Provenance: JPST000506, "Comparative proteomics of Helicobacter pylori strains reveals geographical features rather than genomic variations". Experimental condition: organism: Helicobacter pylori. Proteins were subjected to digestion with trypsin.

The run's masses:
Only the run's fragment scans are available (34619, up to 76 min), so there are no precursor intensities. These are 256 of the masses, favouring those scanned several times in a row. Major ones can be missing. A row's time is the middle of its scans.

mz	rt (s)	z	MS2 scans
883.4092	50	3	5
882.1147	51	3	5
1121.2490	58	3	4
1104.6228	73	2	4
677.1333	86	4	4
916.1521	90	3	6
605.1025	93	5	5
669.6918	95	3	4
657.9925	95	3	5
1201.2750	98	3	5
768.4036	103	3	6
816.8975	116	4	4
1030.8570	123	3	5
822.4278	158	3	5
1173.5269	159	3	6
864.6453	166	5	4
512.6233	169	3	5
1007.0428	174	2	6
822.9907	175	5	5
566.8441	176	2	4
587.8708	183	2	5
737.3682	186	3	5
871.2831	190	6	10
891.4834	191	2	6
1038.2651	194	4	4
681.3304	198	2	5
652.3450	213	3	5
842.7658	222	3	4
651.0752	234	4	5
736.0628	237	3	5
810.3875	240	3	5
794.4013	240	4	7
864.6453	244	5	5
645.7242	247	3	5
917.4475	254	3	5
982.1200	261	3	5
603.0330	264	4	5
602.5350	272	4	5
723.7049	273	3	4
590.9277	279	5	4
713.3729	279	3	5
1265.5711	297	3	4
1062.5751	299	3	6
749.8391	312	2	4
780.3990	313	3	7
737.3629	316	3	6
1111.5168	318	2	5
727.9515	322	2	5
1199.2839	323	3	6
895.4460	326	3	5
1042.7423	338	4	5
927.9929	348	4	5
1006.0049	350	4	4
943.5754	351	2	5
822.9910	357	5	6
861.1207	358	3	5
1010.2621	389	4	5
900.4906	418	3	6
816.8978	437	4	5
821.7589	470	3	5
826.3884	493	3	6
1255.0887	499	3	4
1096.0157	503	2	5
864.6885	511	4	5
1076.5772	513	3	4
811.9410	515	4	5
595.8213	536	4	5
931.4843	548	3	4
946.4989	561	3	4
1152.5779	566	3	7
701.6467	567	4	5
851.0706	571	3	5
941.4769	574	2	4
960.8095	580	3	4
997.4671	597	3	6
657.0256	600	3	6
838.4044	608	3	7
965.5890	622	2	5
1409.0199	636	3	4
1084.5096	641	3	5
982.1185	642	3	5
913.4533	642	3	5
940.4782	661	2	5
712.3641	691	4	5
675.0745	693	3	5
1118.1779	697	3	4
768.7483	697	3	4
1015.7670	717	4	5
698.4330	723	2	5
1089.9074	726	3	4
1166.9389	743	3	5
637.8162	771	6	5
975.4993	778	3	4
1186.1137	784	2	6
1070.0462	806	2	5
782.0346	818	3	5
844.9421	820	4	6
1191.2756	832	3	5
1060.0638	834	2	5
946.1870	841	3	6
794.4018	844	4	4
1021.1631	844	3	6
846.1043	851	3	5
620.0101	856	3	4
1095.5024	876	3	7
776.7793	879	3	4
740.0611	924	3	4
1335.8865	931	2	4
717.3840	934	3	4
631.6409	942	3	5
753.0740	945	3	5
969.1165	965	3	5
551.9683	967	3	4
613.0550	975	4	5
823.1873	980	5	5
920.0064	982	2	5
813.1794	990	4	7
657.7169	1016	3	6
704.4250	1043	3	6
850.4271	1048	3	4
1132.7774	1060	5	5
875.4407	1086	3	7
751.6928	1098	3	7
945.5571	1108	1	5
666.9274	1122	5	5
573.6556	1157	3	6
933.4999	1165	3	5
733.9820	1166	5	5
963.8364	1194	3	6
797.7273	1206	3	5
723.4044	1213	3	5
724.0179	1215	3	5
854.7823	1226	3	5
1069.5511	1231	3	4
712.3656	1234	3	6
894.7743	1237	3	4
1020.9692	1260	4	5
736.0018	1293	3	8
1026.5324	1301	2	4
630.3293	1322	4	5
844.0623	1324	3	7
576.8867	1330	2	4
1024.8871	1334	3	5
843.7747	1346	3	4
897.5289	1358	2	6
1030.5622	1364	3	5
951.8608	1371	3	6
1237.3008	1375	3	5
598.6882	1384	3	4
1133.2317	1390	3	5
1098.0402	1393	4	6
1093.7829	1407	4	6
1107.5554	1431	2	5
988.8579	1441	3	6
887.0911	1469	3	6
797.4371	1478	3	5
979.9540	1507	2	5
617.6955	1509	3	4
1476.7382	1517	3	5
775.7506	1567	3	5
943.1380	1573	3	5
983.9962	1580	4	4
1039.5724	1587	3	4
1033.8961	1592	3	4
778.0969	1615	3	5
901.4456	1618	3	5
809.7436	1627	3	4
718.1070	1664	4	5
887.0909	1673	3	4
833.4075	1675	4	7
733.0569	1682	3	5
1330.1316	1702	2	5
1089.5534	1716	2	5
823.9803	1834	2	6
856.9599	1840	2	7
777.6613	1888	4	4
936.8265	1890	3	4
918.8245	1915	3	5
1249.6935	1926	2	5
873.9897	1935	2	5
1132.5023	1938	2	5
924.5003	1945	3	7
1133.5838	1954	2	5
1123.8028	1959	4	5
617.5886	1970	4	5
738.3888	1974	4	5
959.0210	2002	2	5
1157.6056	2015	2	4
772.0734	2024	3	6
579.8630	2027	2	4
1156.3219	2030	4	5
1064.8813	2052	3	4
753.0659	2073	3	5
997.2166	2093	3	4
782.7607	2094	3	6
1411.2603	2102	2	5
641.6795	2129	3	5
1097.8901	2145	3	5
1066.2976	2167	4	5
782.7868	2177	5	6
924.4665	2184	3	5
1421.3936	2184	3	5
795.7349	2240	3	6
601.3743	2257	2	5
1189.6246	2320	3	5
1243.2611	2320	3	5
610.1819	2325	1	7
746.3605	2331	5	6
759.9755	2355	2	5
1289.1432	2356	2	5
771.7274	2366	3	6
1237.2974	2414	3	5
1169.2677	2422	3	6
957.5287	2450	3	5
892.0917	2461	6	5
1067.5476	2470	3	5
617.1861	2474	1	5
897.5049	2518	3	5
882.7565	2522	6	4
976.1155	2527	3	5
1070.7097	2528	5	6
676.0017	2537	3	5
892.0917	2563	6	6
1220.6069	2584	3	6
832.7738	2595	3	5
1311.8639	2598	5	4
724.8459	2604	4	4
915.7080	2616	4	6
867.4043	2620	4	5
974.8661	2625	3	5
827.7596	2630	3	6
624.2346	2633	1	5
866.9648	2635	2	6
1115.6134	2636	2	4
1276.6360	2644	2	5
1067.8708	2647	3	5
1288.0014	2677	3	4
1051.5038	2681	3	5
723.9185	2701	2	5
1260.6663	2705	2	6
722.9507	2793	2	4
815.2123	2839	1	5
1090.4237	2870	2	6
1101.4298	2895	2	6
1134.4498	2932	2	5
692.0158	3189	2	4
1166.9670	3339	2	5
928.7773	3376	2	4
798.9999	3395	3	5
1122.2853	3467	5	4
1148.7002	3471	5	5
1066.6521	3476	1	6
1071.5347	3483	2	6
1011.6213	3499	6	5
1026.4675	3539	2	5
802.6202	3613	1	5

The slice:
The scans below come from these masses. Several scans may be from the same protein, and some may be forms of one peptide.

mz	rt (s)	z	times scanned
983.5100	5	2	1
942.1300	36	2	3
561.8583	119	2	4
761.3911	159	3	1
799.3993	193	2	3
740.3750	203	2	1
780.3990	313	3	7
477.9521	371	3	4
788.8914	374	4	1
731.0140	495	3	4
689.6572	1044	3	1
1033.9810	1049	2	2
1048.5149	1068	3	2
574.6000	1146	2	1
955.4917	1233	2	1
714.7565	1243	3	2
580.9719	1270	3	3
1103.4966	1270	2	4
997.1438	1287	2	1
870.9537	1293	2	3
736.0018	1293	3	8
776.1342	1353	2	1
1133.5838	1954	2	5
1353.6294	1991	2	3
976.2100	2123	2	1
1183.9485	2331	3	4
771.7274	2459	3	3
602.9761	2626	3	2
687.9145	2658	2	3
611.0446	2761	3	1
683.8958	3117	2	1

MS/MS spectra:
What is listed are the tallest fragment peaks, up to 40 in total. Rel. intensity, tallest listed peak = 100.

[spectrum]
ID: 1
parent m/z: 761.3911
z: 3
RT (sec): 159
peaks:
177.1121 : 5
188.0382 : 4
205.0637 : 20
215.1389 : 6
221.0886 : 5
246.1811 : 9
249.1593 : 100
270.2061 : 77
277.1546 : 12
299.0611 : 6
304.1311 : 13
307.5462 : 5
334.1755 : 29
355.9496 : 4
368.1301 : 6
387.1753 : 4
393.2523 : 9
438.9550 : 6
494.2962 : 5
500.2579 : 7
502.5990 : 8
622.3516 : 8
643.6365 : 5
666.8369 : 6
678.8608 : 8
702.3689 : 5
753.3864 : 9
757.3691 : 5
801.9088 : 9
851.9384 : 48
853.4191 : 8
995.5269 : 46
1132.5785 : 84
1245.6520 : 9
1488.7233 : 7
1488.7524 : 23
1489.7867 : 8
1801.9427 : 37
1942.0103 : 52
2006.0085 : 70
Sequence: LYGM[Oxidation]VTLDQIHEIMQTFVK
Confidence: 99%
Next best: none close
From: 3-dehydroquinate dehydratase (aroQ, Q48255)
Assignments:
a_2: 249.1593
y_9: 1132.5785
y_17: 2006.0085
y_17-CH4SO: 1942.0103
y_14++: 851.9384
y_8: 995.5269
y_15: 1801.9427
b_3: 334.1755
y_12: 1488.7524
internal GM[Oxidation]: 205.0637
internal GM[Oxidation]V: 304.1311
b_2: 277.1546
y_10: 1245.6520
y_6: 753.3864
y_2: 246.1811
y_3: 393.2523
y_5: 622.3516
y_11-NH3++: 678.8608
internal TL: 215.1389
y_4: 494.2962

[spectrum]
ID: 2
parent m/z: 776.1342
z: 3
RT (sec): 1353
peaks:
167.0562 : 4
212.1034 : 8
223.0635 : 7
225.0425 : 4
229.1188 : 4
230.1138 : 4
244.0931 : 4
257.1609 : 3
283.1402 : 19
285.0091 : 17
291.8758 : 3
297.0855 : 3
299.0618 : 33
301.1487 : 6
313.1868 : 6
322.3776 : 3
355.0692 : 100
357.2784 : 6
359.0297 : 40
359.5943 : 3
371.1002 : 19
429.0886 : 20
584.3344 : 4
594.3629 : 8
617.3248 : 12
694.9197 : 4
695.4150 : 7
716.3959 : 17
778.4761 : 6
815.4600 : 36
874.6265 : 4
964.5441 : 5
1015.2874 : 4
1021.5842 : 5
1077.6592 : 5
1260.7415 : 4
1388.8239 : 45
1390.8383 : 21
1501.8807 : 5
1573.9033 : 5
Sequence: [Carbamidomethyl]-ATALGLAVAIPTLIAYNSLLRK
Confidence: 35%
Next best: none close
From: Biopolymer transport protein ExbB (exbB, O25897), if the peptide is right
Assignments:
y_12: 1388.8239
b_3-H2O: 283.1402
b_2-H2O: 212.1034
y_12++ isotope: 695.4150
y_14-NH3++: 778.4761
b_3: 301.1487
y_13: 1501.8807
y_8: 964.5441
y_9: 1077.6592
b_2: 230.1138
y_12++: 694.9197
b_6: 584.3344

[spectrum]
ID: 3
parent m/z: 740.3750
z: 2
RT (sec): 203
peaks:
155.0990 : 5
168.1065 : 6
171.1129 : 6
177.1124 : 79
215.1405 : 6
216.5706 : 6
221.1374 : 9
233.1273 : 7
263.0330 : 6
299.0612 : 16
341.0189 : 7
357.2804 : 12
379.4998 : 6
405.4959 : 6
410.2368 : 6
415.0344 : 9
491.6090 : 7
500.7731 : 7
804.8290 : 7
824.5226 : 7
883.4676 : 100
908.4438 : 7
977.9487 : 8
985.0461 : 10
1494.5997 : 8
Sequence: none found

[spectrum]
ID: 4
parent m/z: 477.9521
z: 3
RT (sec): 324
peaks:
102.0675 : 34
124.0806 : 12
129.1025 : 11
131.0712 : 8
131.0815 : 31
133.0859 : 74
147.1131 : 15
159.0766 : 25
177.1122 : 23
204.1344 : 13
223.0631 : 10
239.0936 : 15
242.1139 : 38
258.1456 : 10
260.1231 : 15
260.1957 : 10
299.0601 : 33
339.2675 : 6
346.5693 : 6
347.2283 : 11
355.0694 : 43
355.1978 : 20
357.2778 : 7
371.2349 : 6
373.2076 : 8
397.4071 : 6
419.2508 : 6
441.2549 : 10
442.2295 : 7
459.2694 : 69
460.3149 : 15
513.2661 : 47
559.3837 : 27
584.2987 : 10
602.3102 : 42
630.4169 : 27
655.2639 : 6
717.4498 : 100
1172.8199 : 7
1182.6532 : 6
Sequence: [Carbamidomethyl]-TTLSAAISAVLSLK
Confidence: 90%
Next best: none close
From: Elongation factor Tu (tuf, P56003)
Assignments:
y_7: 717.4498
b_5-H2O: 513.2661
b_6: 602.3102
b_2-H2O: 242.1139
a_1: 131.0815
y_5: 559.3837
y_6: 630.4169
b_1: 159.0766
b_3-H2O: 355.1978
b_2: 260.1231
y_4: 460.3149
y_1: 147.1131
y_1-H2O: 129.1025
y_3: 347.2283
y_2: 260.1957
b_6-H2O: 584.2987
internal SAV: 258.1456
b_3: 373.2076
b_4-H2O: 442.2295

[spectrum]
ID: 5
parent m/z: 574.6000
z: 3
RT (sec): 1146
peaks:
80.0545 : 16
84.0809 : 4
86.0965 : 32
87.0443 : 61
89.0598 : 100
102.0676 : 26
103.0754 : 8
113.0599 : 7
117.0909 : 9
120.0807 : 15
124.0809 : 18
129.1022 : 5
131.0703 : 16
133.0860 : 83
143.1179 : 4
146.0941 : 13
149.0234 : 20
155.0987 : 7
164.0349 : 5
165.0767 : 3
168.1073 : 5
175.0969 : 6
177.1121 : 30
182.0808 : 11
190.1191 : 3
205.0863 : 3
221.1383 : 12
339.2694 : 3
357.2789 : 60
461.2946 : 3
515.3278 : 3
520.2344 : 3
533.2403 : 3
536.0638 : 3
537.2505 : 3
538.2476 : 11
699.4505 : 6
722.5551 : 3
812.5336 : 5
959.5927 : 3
Sequence: unknown

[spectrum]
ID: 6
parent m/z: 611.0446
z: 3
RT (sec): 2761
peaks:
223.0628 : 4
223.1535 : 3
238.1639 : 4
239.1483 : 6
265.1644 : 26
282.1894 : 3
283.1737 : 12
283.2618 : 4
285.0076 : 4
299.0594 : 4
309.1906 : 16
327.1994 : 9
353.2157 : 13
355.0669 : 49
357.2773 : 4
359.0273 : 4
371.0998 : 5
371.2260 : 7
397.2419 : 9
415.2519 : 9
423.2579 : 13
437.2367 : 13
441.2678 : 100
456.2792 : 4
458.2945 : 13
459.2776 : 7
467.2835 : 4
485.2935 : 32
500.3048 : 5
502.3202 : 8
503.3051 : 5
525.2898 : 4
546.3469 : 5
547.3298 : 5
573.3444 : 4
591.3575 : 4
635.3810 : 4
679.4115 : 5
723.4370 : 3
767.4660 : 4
Sequence: ALLSQKPH[Carbamidomethyl]LKLIGIDK
Confidence: 15%
Next best: [Carbamidomethyl]-ALLSQKPHLKLIGIDK, probability 10%; ALLSQKPHLK[Carbamidomethyl]LIGIDK, probability 5%
Too few site-determining ions to place the modification firmly.
From: Ribosomal RNA small subunit methyltransferase H (rsmH, A0AAE7P806), if the peptide is right
Assignments for the first candidate:
y_9++: 547.3298
b_11-NH3++: 635.3810
y_13++: 767.4660

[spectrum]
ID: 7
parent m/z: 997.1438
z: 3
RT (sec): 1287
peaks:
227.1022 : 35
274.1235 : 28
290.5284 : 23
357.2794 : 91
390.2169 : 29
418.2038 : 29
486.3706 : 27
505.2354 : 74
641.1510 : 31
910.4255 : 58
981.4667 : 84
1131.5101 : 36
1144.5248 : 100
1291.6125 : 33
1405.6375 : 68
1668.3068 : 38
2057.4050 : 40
Sequence: LC[Carbamidomethyl]LEEVC[Carbamidomethyl]LNPELLNFYAYELSGGER via the M+1 peak
Confidence: 90%
Next best: none close
From: Peptide ABC transporter ATP-binding protein (B0X69_07835, A0A4Y4WR23)
Assignments:
y_10: 1144.5248
y_9: 981.4667
y_5: 505.2354
y_12: 1405.6375
y_8: 910.4255
b_9: 1131.5101
internal PE: 227.1022
y_4: 418.2038
b_2: 274.1235

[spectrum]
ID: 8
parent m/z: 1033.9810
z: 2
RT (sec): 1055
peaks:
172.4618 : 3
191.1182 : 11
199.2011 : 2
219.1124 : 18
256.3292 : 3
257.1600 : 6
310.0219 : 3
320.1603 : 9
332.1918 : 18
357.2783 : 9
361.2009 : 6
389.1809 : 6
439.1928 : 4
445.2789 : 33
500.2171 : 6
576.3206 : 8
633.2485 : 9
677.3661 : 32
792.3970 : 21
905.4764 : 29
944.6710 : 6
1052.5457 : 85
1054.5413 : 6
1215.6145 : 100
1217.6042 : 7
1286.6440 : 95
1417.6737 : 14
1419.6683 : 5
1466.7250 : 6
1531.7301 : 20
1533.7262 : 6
Sequence: AFTSENMAYFIDTMLGQK
Confidence: 99%
Next best: none close
From: a variant or close relative of Lipoprotein (HGK51_00405, A0ABD7CBN2)
Assignments:
y_10: 1215.6145
y_11: 1286.6440
y_9: 1052.5457
y_4: 445.2789
y_6: 677.3661
y_8: 905.4764
y_7: 792.3970
y_13: 1531.7301
b_2: 219.1124
y_3: 332.1918
y_12: 1417.6737
a_2: 191.1182
b_3: 320.1603
b_6-NH3: 633.2485
y_5: 576.3206
y_2-H2O: 257.1600
b_4-H2O: 389.1809

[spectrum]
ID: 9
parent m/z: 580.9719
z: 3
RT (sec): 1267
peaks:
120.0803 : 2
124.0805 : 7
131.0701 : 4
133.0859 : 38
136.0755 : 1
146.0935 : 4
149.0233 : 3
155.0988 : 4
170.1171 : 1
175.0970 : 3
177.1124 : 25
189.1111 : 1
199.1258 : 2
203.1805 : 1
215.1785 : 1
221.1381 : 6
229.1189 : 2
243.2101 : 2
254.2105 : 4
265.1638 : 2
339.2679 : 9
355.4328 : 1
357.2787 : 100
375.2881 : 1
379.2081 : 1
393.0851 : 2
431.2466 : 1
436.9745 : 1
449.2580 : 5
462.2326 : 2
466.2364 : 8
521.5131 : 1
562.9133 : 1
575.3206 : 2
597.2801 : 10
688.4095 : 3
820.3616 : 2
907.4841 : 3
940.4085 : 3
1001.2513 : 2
Sequence: YQAVLILDEVMSGFR
Confidence: 90%
Next best: none close
From: Glutamate-1-semialdehyde 2,1-aminomutase (hemL, Q9ZMD0)
Assignments:
y_5: 597.2801
y_4: 466.2364
y_8: 940.4085
b_6: 688.4095
imm(F): 120.0803
b_4: 462.2326
b_5: 575.3206
y_3: 379.2081
imm(Y): 136.0755

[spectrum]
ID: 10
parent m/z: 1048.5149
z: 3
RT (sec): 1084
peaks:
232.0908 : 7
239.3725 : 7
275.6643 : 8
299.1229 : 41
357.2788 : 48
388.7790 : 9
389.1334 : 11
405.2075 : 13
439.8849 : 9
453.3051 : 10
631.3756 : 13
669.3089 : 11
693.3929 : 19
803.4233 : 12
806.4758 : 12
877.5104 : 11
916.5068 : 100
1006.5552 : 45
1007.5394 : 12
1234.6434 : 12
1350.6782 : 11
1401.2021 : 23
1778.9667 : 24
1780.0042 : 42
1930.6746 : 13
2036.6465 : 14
Sequence: VSSATFITGDDDKDLASADDIEALIASFGAK
Confidence: 60%
Next best: none close
From: Protein phosphatase CheZ (cheZ, O24976), if the peptide is right
Assignments:
y_10: 1006.5552
y_7: 693.3929
y_4-NH3: 405.2075
y_8: 806.4758
y_9: 877.5104
b_13++: 669.3089

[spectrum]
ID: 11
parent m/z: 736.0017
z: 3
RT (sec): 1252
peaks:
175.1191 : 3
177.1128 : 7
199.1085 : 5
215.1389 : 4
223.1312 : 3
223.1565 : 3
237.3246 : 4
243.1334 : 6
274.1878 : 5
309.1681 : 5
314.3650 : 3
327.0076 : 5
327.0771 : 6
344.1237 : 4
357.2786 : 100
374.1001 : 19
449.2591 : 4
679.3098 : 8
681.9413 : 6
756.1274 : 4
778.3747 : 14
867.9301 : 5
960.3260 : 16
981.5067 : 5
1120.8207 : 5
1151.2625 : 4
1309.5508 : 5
Sequence: [Gln->pyro-Glu]-QDM[Oxidation]VDDQELLELVEM[Oxidation]EVR
Confidence: 90%
Next best: none close
From: Elongation factor Tu (tuf, P56003)
Assignments:
b_3: 374.1001
b_8: 960.3260
y_6: 778.3747
y_5: 679.3098
y_2: 274.1878
y_1: 175.1191

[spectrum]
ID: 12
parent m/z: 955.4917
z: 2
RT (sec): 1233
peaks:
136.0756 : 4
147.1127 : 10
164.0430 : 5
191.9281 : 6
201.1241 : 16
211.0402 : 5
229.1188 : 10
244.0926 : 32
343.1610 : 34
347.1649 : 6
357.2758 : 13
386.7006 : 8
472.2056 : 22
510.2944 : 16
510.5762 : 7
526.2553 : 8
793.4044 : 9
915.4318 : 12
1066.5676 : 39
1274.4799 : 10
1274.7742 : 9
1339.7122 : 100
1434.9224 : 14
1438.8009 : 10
Sequence: N[Deamidated]LNEVSSVINDTISYLK
Confidence: 85%
Next best: none close
From: SabA N-terminal extracellular adhesion domain-containing protein (BB413_02985, A0A2A6XEE9) (or a close relative)
Assignments:
y_12: 1339.7122
y_9: 1066.5676
b_3: 343.1610
internal NE: 244.0926
b_4: 472.2056
a_2: 201.1241
y_4: 510.2944
b_2: 229.1188
y_13: 1438.8009
y_1: 147.1127
imm(Y): 136.0756

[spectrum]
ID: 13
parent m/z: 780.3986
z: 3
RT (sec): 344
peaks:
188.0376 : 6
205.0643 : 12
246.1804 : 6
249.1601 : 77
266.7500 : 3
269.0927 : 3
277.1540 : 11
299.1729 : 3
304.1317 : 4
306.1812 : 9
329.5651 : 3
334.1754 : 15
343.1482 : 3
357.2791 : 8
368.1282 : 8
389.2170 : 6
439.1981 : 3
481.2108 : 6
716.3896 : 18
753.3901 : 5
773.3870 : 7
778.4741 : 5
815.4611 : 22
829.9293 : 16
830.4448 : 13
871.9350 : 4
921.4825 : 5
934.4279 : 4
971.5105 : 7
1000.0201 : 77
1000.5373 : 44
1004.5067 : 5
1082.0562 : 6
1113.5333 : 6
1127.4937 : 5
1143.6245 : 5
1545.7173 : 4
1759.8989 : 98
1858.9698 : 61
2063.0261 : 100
Relative to scan 1, this peptide measures about 57.02 Da heavier. The peaks in common include scan 1's b_2, b_3, y_2 and y_6. Shifted by that mass: that scan's y_15 to 1858.9698, y_17 to 2063.0261.
Sequence: LYGM[Oxidation]VTLDQIH[Carbamidomethyl]EIMQTFVK
Confidence: 50%
Next best: LYGM[Oxidation]VTLD[Carbamidomethyl]QIHEIMQTFVK, probability 10%; LYGM[Oxidation]VTLDQIHE[Carbamidomethyl]IMQTFVK, probability 10%
Too few site-determining ions to place the modification firmly.
From: 3-dehydroquinate dehydratase (aroQ, Q48255), if the peptide is right
Assignments for the first candidate:
y_17: 2063.0261
y_14: 1759.8989
a_2: 249.1601
y_15: 1858.9698
y_13++: 829.9293
b_3: 334.1754
internal GM[Oxidation]: 205.0643
b_2: 277.1540
a_3: 306.1812
internal YGM[Oxidation]: 368.1282
y_12++: 773.3870
b_4: 481.2108
y_2: 246.1804
y_15-NH3++: 921.4825
y_6: 753.3901
y_14-NH3++: 871.9350
internal GM[Oxidation]V: 304.1317

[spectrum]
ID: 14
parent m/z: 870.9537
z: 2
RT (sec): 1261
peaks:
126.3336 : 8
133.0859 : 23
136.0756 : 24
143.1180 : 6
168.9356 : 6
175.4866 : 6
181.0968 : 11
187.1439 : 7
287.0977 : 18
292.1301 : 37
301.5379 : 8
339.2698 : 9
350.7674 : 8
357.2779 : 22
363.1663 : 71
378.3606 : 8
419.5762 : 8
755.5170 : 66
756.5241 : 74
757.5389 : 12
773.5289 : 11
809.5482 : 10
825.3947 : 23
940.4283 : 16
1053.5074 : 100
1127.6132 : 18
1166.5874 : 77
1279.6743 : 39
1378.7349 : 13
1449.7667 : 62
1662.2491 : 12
Sequence: YQAVLILDEVMSGFR
Confidence: 99%
Next best: none close
From: Glutamate-1-semialdehyde 2,1-aminomutase (hemL, Q9ZMD0)
Assignments:
y_9: 1053.5074
y_10: 1166.5874
b_3: 363.1663
y_13: 1449.7667
y_11: 1279.6743
b_2: 292.1301
imm(Y): 136.0756
y_7: 825.3947
b_10-NH3: 1127.6132
y_8: 940.4283
y_12: 1378.7349

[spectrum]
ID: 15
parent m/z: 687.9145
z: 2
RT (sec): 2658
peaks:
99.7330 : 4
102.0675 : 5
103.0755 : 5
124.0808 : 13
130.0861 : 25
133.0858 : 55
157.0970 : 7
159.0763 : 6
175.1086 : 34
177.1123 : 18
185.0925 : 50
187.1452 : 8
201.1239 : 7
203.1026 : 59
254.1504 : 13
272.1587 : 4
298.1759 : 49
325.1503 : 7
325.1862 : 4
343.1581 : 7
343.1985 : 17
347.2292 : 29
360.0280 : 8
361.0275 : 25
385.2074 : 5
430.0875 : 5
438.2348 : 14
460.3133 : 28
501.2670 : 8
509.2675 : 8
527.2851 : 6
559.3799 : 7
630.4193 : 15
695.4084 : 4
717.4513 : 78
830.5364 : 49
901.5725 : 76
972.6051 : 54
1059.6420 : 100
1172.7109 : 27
Against scan 4, this peptide measures about 57.02 Da lighter. The peaks in common include that scan's y_3, y_4, y_5, y_6 and y_7. Shifted by that mass: scan 4's b_2 to 203.1026.
Sequence: TTLSAAISAVLSLK
Confidence: 99%
Next best: none close
From: Elongation factor Tu (tuf, P56003)
Assignments:
y_11: 1059.6420
y_7: 717.4513
y_9: 901.5725
b_2: 203.1026
y_10: 972.6051
b_2-H2O: 185.0925
y_8: 830.5364
b_3-H2O: 298.1759
a_2: 175.1086
y_3: 347.2292
y_4: 460.3133
y_1-NH3: 130.0861
internal LSAA: 343.1985
y_6: 630.4193
internal LSA-H2O: 254.1504
y_5: 559.3799
internal LS: 201.1239
b_6-H2O: 527.2851
internal SA: 159.0763
b_4-H2O: 385.2074
internal LSA: 272.1587

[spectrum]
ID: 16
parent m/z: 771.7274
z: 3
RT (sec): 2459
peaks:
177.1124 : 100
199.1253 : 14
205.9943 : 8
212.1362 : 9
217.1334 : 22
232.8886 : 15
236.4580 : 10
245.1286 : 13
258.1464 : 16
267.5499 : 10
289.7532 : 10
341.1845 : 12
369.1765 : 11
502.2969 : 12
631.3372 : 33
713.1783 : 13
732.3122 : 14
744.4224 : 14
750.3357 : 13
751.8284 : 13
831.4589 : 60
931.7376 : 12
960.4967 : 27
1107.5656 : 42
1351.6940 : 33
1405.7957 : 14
Sequence: ESGIYAEIVPFFESIENIQK
Confidence: 90%
Next best: none close
From: a variant or close relative of GMP synthase [glutamine-hydrolyzing] (guaA, Q9ZKG4)
Assignments:
y_7: 831.4589
y_9: 1107.5656
y_5: 631.3372
y_11: 1351.6940
y_8: 960.4967
internal PF-CO: 217.1334
y_2-NH3: 258.1464
b_7-H2O: 732.3122
y_6: 744.4224
b_7: 750.3357
internal PF: 245.1286
y_4: 502.2969
b_4-H2O: 369.1765

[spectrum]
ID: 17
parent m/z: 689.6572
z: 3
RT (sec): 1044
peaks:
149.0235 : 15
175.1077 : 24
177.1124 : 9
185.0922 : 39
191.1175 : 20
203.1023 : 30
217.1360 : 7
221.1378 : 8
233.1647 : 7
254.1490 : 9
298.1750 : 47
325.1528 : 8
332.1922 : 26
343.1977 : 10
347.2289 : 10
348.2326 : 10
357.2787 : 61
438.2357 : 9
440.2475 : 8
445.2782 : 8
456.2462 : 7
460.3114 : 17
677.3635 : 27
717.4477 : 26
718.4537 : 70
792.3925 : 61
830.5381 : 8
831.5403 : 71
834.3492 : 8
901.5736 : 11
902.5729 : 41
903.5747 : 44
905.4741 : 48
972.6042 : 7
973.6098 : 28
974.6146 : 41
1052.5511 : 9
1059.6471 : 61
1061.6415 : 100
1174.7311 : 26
Same neutral mass as scan 8, at another charge and at about the same time. Shared peaks include that scan's y_3, y_4, y_6, y_7, y_8 and y_9.
Sequence: AFTSENMAYFIDTMLGQK
Confidence: 90%
Next best: none close
From: a variant or close relative of Lipoprotein (HGK51_00405, A0ABD7CBN2)
Assignments:
y_7: 792.3925
y_8: 905.4741
y_6: 677.3635
y_3: 332.1922
a_2: 191.1175
y_9: 1052.5511
y_4: 445.2782
b_8-H2O: 834.3492

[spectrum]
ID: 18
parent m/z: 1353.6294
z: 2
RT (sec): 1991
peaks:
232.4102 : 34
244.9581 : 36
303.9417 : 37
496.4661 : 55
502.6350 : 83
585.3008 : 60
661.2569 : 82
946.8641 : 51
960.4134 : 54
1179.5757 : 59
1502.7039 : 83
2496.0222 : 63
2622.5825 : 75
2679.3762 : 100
Sequence: [Acetyl]-MTQEELDALMNGGDLENLEALETK
Confidence: 60%
Next best: none close
From: Protein phosphatase CheZ (cheZ, O24976), if the peptide is right
Assignments:
y_14: 1502.7039
b_5: 661.2569
b_8: 960.4134

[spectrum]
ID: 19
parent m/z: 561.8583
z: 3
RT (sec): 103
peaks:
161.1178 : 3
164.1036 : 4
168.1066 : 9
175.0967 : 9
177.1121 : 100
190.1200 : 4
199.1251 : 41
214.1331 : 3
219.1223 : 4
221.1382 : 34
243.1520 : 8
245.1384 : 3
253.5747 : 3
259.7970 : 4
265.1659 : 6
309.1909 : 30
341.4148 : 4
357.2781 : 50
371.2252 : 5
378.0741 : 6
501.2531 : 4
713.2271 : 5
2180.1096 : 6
Sequence: none found

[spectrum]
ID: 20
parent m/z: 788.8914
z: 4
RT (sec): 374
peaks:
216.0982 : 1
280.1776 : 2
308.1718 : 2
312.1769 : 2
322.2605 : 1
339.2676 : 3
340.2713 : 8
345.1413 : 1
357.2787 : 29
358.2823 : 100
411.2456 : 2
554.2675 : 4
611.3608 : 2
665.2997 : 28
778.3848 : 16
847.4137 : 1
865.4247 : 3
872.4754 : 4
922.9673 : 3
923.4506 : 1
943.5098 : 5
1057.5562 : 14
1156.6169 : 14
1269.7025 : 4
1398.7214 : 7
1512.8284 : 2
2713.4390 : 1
Sequence: [Carbamidomethyl]-HIDNQISQESVDSMIEIVNANFSLVHR
Confidence: 65%
Next best: H[Carbamidomethyl]IDNQISQESVDSMIEIVNANFSLVHR, probability 10%
Too few site-determining ions to place the modification firmly.
From: M3 family oligoendopeptidase (F7218_01730, A0A7K1NZH6), if the peptide is right
Assignments for the first candidate:
b_5: 665.2997
b_6: 778.3848
y_10: 1156.6169
y_9: 1057.5562
y_8: 943.5098
y_11: 1269.7025
y_7: 872.4754
b_7: 865.4247
y_16++: 922.9673
y_2: 312.1769
b_2: 308.1718
a_2: 280.1776
y_5: 611.3608
y_3: 411.2456
internal SQE: 345.1413
internal SQ: 216.0982
b_7-H2O: 847.4137

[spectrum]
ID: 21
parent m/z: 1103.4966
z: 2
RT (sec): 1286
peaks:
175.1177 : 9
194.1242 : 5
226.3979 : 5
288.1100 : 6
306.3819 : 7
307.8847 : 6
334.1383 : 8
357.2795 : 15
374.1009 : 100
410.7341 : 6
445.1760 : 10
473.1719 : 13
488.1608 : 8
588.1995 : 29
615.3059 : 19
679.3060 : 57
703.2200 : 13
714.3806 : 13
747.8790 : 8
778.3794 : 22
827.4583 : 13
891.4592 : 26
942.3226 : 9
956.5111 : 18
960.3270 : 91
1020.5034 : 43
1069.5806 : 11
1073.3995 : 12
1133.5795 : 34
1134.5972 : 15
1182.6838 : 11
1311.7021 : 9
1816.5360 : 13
Same neutral mass as scan 11, at another charge. The peaks in common include that scan's b_3, b_8, y_1, y_5 and y_6.
Sequence: [Gln->pyro-Glu]-QDM[Oxidation]VDDQELLELVEM[Oxidation]EVR
Confidence: 99%
Next best: none close
From: Elongation factor Tu (tuf, P56003)
Assignments:
b_3: 374.1009
b_8: 960.3270
y_5: 679.3060
y_8: 1020.5034
y_9: 1133.5795
b_5: 588.1995
y_7: 891.4592
y_6: 778.3794
y_5-CH4SO: 615.3059
y_7-CH4SO: 827.4583
b_4: 473.1719
b_6: 703.2200
y_6-CH4SO: 714.3806
b_9: 1073.3995
y_9-CH4SO: 1069.5806
a_4: 445.1760
y_1: 175.1177
b_8-H2O: 942.3226
internal DDQE: 488.1608

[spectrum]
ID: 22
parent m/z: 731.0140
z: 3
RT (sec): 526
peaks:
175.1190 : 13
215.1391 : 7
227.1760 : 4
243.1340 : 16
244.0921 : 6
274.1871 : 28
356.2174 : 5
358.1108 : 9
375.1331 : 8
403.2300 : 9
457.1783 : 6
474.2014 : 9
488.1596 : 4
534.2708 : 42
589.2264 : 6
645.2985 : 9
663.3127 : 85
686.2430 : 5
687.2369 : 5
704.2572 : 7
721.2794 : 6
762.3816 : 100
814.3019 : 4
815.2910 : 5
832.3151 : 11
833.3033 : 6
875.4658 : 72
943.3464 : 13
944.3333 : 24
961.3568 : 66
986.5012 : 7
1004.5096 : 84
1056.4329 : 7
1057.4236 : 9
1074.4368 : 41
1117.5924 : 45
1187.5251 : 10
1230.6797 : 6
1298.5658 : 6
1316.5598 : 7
Sequence: QDMVDDQELLELVEMEVR
Confidence: 99%
Next best: none close
From: Elongation factor Tu (tuf, P56003)
Assignments:
y_6: 762.3816
y_5: 663.3127
y_8: 1004.5096
y_7: 875.4658
b_8: 961.3568
y_9: 1117.5924
y_4: 534.2708
b_9: 1074.4368
y_2: 274.1871
b_8-NH3: 944.3333
internal EL: 243.1340
b_8-H2O: 943.3464
y_1: 175.1190
b_7: 832.3151
b_10: 1187.5251
y_3: 403.2300
b_3-NH3: 358.1108
b_9-NH3: 1057.4236
b_4: 474.2014
y_5-H2O: 645.2985
b_3: 375.1331
b_9-H2O: 1056.4329
b_11: 1316.5598
internal EL-CO: 215.1391
b_6: 704.2572
y_8-H2O: 986.5012
b_4-NH3: 457.1783
b_11-H2O: 1298.5658
b_2: 244.0921
y_10: 1230.6797
b_5: 589.2264
b_7-NH3: 815.2910
internal ELL: 356.2174
b_6-H2O: 686.2430
internal DDQE: 488.1596
b_7-H2O: 814.3019
internal LL: 227.1760

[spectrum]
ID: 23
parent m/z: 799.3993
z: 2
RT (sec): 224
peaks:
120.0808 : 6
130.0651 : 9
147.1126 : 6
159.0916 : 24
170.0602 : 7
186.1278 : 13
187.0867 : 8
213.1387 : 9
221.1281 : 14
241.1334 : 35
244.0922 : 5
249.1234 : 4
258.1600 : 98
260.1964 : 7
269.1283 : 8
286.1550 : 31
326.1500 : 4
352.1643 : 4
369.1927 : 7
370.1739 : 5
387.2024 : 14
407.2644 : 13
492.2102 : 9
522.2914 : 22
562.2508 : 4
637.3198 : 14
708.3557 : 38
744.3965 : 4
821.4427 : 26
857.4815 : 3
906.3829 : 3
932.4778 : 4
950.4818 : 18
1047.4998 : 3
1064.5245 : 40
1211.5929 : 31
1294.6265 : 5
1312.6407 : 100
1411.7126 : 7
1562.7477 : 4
Sequence: WVTFNEIADDFLK
Confidence: 99%
Next best: none close
From: Peptidoglycan deacetylase (pgdA, O25080)
Assignments:
y_11: 1312.6407
a_2: 258.1600
y_9: 1064.5245
y_6: 708.3557
y_10: 1211.5929
b_2: 286.1550
y_7: 821.4427
imm(W): 159.0916
y_4: 522.2914
y_8: 950.4818
y_5: 637.3198
internal TF-CO: 221.1281
b_3: 387.2024
y_3: 407.2644
internal TFNE: 492.2102
y_12: 1411.7126
b_3-H2O: 369.1927
y_2: 260.1964
y_1: 147.1126
imm(F): 120.0808
internal NE: 244.0922
y_11-H2O: 1294.6265
internal TF: 249.1234
y_8-H2O: 932.4778
y_9-NH3: 1047.4998

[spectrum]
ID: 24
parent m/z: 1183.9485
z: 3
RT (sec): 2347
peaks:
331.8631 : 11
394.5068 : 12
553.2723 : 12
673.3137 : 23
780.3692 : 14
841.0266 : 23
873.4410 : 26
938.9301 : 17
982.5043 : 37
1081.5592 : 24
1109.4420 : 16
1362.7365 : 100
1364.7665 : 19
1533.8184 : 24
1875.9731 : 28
Sequence: AEIMDLLSPIGGVYQAGTLSGNPLAVC[Carbamidomethyl]AGLSALYK
Confidence: 60%
Next best: none close
From: Glutamate-1-semialdehyde 2,1-aminomutase (hemL, Q9ZMD0), if the peptide is right
Assignments:
y_13: 1362.7365
y_9: 982.5043
b_8: 873.4410
y_15: 1533.8184
y_10: 1081.5592
b_6: 673.3137

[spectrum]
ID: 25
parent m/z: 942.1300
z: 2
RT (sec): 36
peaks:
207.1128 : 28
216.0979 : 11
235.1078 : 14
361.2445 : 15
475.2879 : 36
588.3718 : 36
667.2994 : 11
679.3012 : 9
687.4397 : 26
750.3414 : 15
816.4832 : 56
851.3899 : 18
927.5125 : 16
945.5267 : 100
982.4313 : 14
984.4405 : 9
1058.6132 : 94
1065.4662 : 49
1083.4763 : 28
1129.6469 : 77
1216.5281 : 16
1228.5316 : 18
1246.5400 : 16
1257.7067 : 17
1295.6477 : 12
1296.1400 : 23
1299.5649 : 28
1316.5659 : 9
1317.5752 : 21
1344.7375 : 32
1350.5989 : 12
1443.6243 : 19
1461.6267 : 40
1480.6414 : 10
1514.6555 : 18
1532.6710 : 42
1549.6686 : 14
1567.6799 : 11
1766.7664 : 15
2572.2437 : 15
Sequence: none found

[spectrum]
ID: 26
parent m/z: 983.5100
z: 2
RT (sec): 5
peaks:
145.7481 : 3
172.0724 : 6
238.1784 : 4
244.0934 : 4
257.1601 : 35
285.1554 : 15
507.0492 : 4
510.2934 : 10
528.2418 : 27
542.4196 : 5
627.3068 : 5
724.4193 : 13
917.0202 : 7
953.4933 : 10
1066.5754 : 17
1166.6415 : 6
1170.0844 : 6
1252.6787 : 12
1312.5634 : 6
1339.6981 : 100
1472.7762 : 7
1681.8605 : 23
Relative to scan 12, this peptide measures about 56.04 Da heavier. The peaks in common include scan 12's y_4, y_9 and y_12. Shifted by that mass: scan 12's b_2 to 285.1554, b_4 to 528.2418.
Sequence: [Carbamidomethyl]-NLNEVSSVINDTISYLK
Confidence: 85%
Next best: none close
From: SabA N-terminal extracellular adhesion domain-containing protein (BB413_02985, A0A2A6XEE9) (or a close relative)
Assignments:
y_12: 1339.6981
a_2: 257.1601
b_4: 528.2418
y_15: 1681.8605
y_9: 1066.5754
b_2: 285.1554
y_6: 724.4193
y_11: 1252.6787
y_4: 510.2934
y_8: 953.4933
b_1: 172.0724
b_5: 627.3068
internal NE: 244.0934

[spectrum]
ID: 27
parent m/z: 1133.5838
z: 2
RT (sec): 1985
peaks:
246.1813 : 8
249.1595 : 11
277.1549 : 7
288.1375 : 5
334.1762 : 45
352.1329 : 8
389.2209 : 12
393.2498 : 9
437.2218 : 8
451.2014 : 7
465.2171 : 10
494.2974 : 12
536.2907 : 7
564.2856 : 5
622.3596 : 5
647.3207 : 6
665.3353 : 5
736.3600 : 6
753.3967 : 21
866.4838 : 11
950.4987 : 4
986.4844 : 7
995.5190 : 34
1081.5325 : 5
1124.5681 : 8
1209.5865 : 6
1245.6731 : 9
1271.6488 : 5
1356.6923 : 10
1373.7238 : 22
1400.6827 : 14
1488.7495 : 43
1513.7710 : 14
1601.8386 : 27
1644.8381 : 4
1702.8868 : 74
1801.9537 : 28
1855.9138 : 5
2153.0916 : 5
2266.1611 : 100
Relative to scan 1, this peptide measures about 16.00 Da lighter. Recurring here: that scan's y_3, y_4, y_5, y_6, y_8, y_10, y_12 and y_15.
Sequence: LYGMVTLDQIHEIMQTFVK
Confidence: 99%
Next best: none close
From: 3-dehydroquinate dehydratase (aroQ, Q48255)
Assignments:
prec: 2266.1611
y_14: 1702.8868
b_3: 334.1762
y_12: 1488.7495
y_8: 995.5190
y_15: 1801.9537
y_13: 1601.8386
y_11: 1373.7238
y_6: 753.3967
b_12: 1400.6827
b_13: 1513.7710
y_4: 494.2974
a_2: 249.1595
y_7: 866.4838
y_11-NH3: 1356.6923
b_4: 465.2171
y_10: 1245.6731
y_3: 393.2498
internal YGM: 352.1329
prec-H2O++: 1124.5681
a_4: 437.2218
y_2: 246.1813
b_2: 277.1549
internal YGMV: 451.2014
a_5: 536.2907
b_6-H2O: 647.3207
y_18: 2153.0916
y_5: 622.3596
internal GMV: 288.1375
b_16-H2O: 1855.9138
b_11: 1271.6488
b_5: 564.2856
b_6: 665.3353

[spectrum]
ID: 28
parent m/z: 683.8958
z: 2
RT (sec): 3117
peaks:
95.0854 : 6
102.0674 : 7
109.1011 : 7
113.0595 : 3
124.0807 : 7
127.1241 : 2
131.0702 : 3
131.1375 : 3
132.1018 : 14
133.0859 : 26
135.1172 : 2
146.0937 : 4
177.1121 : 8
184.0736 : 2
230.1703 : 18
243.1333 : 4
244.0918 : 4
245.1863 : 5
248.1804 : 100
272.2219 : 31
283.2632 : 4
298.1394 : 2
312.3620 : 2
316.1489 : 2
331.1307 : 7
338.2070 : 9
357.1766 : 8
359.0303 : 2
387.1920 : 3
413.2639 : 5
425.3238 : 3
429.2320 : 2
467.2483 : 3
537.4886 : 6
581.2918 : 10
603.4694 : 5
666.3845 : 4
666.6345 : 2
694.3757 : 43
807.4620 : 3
Sequence: [Gln->pyro-Glu]-QILENIIDSLII
Confidence: 99%
Next best: none close
From: Purine-nucleoside phosphorylase (EC547_01105, A0AB37V1P6)
Assignments:
b_6: 694.3757
y_1: 132.1018
b_5: 581.2918
b_3: 338.2070
internal LEN: 357.1766
y_2: 245.1863
a_6: 666.3845
b_7: 807.4620
b_4: 467.2483
internal IIDS: 429.2320
internal IDS-H2O: 298.1394
internal IDS: 316.1489

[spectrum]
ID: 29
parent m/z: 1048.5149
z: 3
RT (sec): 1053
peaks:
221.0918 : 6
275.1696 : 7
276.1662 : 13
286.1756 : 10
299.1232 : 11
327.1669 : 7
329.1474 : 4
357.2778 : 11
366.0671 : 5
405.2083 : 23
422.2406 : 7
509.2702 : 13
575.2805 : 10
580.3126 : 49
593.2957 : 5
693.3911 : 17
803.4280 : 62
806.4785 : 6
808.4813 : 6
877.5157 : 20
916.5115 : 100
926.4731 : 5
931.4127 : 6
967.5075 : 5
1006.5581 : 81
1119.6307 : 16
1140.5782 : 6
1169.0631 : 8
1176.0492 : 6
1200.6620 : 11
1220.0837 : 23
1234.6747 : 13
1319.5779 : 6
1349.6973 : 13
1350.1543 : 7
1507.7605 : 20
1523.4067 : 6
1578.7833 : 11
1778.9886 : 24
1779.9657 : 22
Sequence: VSSATFITGDDDKDLASADDIEALIASFGAK
Confidence: 99%
Next best: none close
From: Protein phosphatase CheZ (cheZ, O24976)
Assignments:
y_10: 1006.5581
y_6: 580.3126
y_4-NH3: 405.2083
y_9: 877.5157
y_15: 1507.7605
y_7: 693.3911
y_11: 1119.6307
y_5: 509.2702
y_12: 1234.6747
y_13: 1349.6973
y_16: 1578.7833
b_6-H2O: 575.2805
y_23++: 1169.0631
y_4: 422.2406
y_3: 275.1696
b_4-H2O: 327.1669
y_8: 806.4785
b_6: 593.2957

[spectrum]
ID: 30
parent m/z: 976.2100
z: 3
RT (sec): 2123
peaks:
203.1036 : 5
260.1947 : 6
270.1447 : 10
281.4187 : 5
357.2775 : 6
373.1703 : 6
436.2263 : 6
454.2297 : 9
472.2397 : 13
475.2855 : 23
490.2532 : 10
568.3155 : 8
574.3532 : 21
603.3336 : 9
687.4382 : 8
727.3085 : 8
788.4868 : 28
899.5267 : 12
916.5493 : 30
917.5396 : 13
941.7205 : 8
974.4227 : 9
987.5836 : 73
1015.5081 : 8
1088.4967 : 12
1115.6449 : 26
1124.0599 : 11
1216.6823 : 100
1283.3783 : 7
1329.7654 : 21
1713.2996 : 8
Sequence: unknown

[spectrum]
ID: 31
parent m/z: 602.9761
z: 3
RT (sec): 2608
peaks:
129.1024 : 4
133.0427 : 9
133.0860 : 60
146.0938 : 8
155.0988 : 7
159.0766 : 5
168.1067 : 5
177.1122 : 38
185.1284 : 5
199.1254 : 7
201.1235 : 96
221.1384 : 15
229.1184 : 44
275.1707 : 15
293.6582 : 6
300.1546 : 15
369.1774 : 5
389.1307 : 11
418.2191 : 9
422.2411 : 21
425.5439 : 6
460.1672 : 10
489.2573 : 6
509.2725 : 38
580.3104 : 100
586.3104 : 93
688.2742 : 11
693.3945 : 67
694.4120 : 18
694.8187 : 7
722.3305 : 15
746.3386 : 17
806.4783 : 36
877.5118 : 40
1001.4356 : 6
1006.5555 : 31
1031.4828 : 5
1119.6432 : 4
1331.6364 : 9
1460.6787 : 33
Relative to scan 29, the neutral mass is about 1336.62 Da lighter. Shared peaks include scan 29's y_4, y_5, y_6, y_7, y_8, y_9, y_10 and y_11.
Sequence: DLASADDIEALIASFGAK
Confidence: 99%
Next best: none close
From: Protein phosphatase CheZ (cheZ, O24976)
Assignments:
y_6: 580.3104
a_2: 201.1235
y_7: 693.3945
b_2: 229.1184
y_9: 877.5118
y_5: 509.2725
y_8: 806.4783
y_10: 1006.5555
y_4: 422.2411
b_3: 300.1546
y_3: 275.1707
internal SADD: 389.1307
b_7: 688.2742
b_10: 1001.4356
b_4-H2O: 369.1774
internal LA: 185.1284
internal AS: 159.0766
y_11: 1119.6432
y_1-H2O: 129.1024

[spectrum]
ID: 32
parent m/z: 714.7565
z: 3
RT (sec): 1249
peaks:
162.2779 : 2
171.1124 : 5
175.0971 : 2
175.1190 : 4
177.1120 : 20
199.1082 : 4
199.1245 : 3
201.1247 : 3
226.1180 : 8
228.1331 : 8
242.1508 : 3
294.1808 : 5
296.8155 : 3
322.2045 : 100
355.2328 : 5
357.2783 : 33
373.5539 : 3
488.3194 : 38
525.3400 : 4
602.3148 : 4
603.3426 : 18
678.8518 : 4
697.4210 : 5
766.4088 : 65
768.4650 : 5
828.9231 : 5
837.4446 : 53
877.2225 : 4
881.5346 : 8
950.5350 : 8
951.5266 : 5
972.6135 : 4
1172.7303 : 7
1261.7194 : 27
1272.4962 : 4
Sequence: ATALGLAVAIPTLIAYN[Deamidated]SLLR
Confidence: 90%
Next best: none close
From: Biopolymer transport protein ExbB (exbB, O25897)
Assignments:
y_6: 766.4088
y_7: 837.4446
y_4: 488.3194
y_11: 1261.7194
y_5: 603.3426
b_3-H2O: 226.1180
y_8: 950.5350
b_10: 881.5346
b_8: 697.4210
b_9: 768.4650
internal LG: 171.1124
internal ALGL: 355.2328
internal PT: 199.1082
y_1: 175.1190
internal ALG: 242.1508
internal SL: 201.1247

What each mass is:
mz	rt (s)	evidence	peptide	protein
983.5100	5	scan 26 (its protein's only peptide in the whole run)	[Carbamidomethyl]-NLNEVSSVINDTISYLK	SabA N-terminal extracellular adhesion domain-containing protein (A0A2A6XEE9) (or a close relative) (rests on one peptide)
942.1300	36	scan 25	unlabelled	-
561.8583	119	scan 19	unlabelled	-
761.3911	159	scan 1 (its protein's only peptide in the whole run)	LYGM[Oxidation]VTLDQIHEIMQTFVK	aroQ (rests on one peptide)
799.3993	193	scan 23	WVTFNEIADDFLK	pgdA
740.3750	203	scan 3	unlabelled	-
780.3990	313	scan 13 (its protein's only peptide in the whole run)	LYGM[Oxidation]VTLDQIH[Carbamidomethyl]EIMQTFVK (uncertain)	aroQ, if the peptide is right (rests on one peptide)
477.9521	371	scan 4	[Carbamidomethyl]-TTLSAAISAVLSLK	tuf
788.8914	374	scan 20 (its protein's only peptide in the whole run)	[Carbamidomethyl]-HIDNQISQESVDSMIEIVNANFSLVHR (uncertain)	M3 family oligoendopeptidase (A0A7K1NZH6), if the peptide is right (rests on one peptide)
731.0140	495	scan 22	QDMVDDQELLELVEMEVR	tuf
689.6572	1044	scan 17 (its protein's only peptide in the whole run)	AFTSENMAYFIDTMLGQK	a variant or close relative of Lipoprotein (A0ABD7CBN2) (rests on one peptide)
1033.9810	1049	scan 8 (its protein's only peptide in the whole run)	AFTSENMAYFIDTMLGQK	a variant or close relative of Lipoprotein (A0ABD7CBN2) (rests on one peptide)
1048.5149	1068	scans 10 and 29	VSSATFITGDDDKDLASADDIEALIASFGAK	cheZ
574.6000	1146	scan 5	unlabelled	-
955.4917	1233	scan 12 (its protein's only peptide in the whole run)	N[Deamidated]LNEVSSVINDTISYLK	SabA N-terminal extracellular adhesion domain-containing protein (A0A2A6XEE9) (or a close relative) (rests on one peptide)
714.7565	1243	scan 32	ATALGLAVAIPTLIAYN[Deamidated]SLLR	exbB
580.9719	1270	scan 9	YQAVLILDEVMSGFR	hemL
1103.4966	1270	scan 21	[Gln->pyro-Glu]-QDM[Oxidation]VDDQELLELVEM[Oxidation]EVR	tuf
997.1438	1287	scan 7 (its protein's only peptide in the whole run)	LC[Carbamidomethyl]LEEVC[Carbamidomethyl]LNPELLNFYAYELSGGER via the M+1 peak	Peptide ABC transporter ATP-binding protein (A0A4Y4WR23) (rests on one peptide)
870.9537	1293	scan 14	YQAVLILDEVMSGFR	hemL
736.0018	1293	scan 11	[Gln->pyro-Glu]-QDM[Oxidation]VDDQELLELVEM[Oxidation]EVR	tuf
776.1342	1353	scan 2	[Carbamidomethyl]-ATALGLAVAIPTLIAYNSLLRK (only a guess)	exbB, if the peptide is right
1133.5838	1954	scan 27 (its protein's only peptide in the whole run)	LYGMVTLDQIHEIMQTFVK	aroQ (rests on one peptide)
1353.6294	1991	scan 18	[Acetyl]-MTQEELDALMNGGDLENLEALETK (uncertain)	cheZ, if the peptide is right
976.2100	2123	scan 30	unlabelled	-
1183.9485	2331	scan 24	AEIMDLLSPIGGVYQAGTLSGNPLAVC[Carbamidomethyl]AGLSALYK (uncertain)	hemL, if the peptide is right
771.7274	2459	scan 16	ESGIYAEIVPFFESIENIQK	a variant or close relative of guaA
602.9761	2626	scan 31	DLASADDIEALIASFGAK	cheZ
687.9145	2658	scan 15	TTLSAAISAVLSLK	tuf
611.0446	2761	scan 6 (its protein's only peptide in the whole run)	ALLSQKPH[Carbamidomethyl]LKLIGIDK (only a guess)	rsmH, if the peptide is right (rests on one peptide)
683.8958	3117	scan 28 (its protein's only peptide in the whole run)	[Gln->pyro-Glu]-QILENIIDSLII	Purine-nucleoside phosphorylase (A0AB37V1P6) (rests on one peptide)

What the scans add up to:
- Scans 4, 11, 15, 21 and 22: 2 peptides of Elongation factor Tu (tuf, P56003). These scans cover residues 26-39 and 138-155 of its 399 residues.
- Scans 29 and 31: 2 peptides of Protein phosphatase CheZ (cheZ, O24976). These scans cover residues 223-253 of its 253 residues. Scans 10 and 18 may belong here too.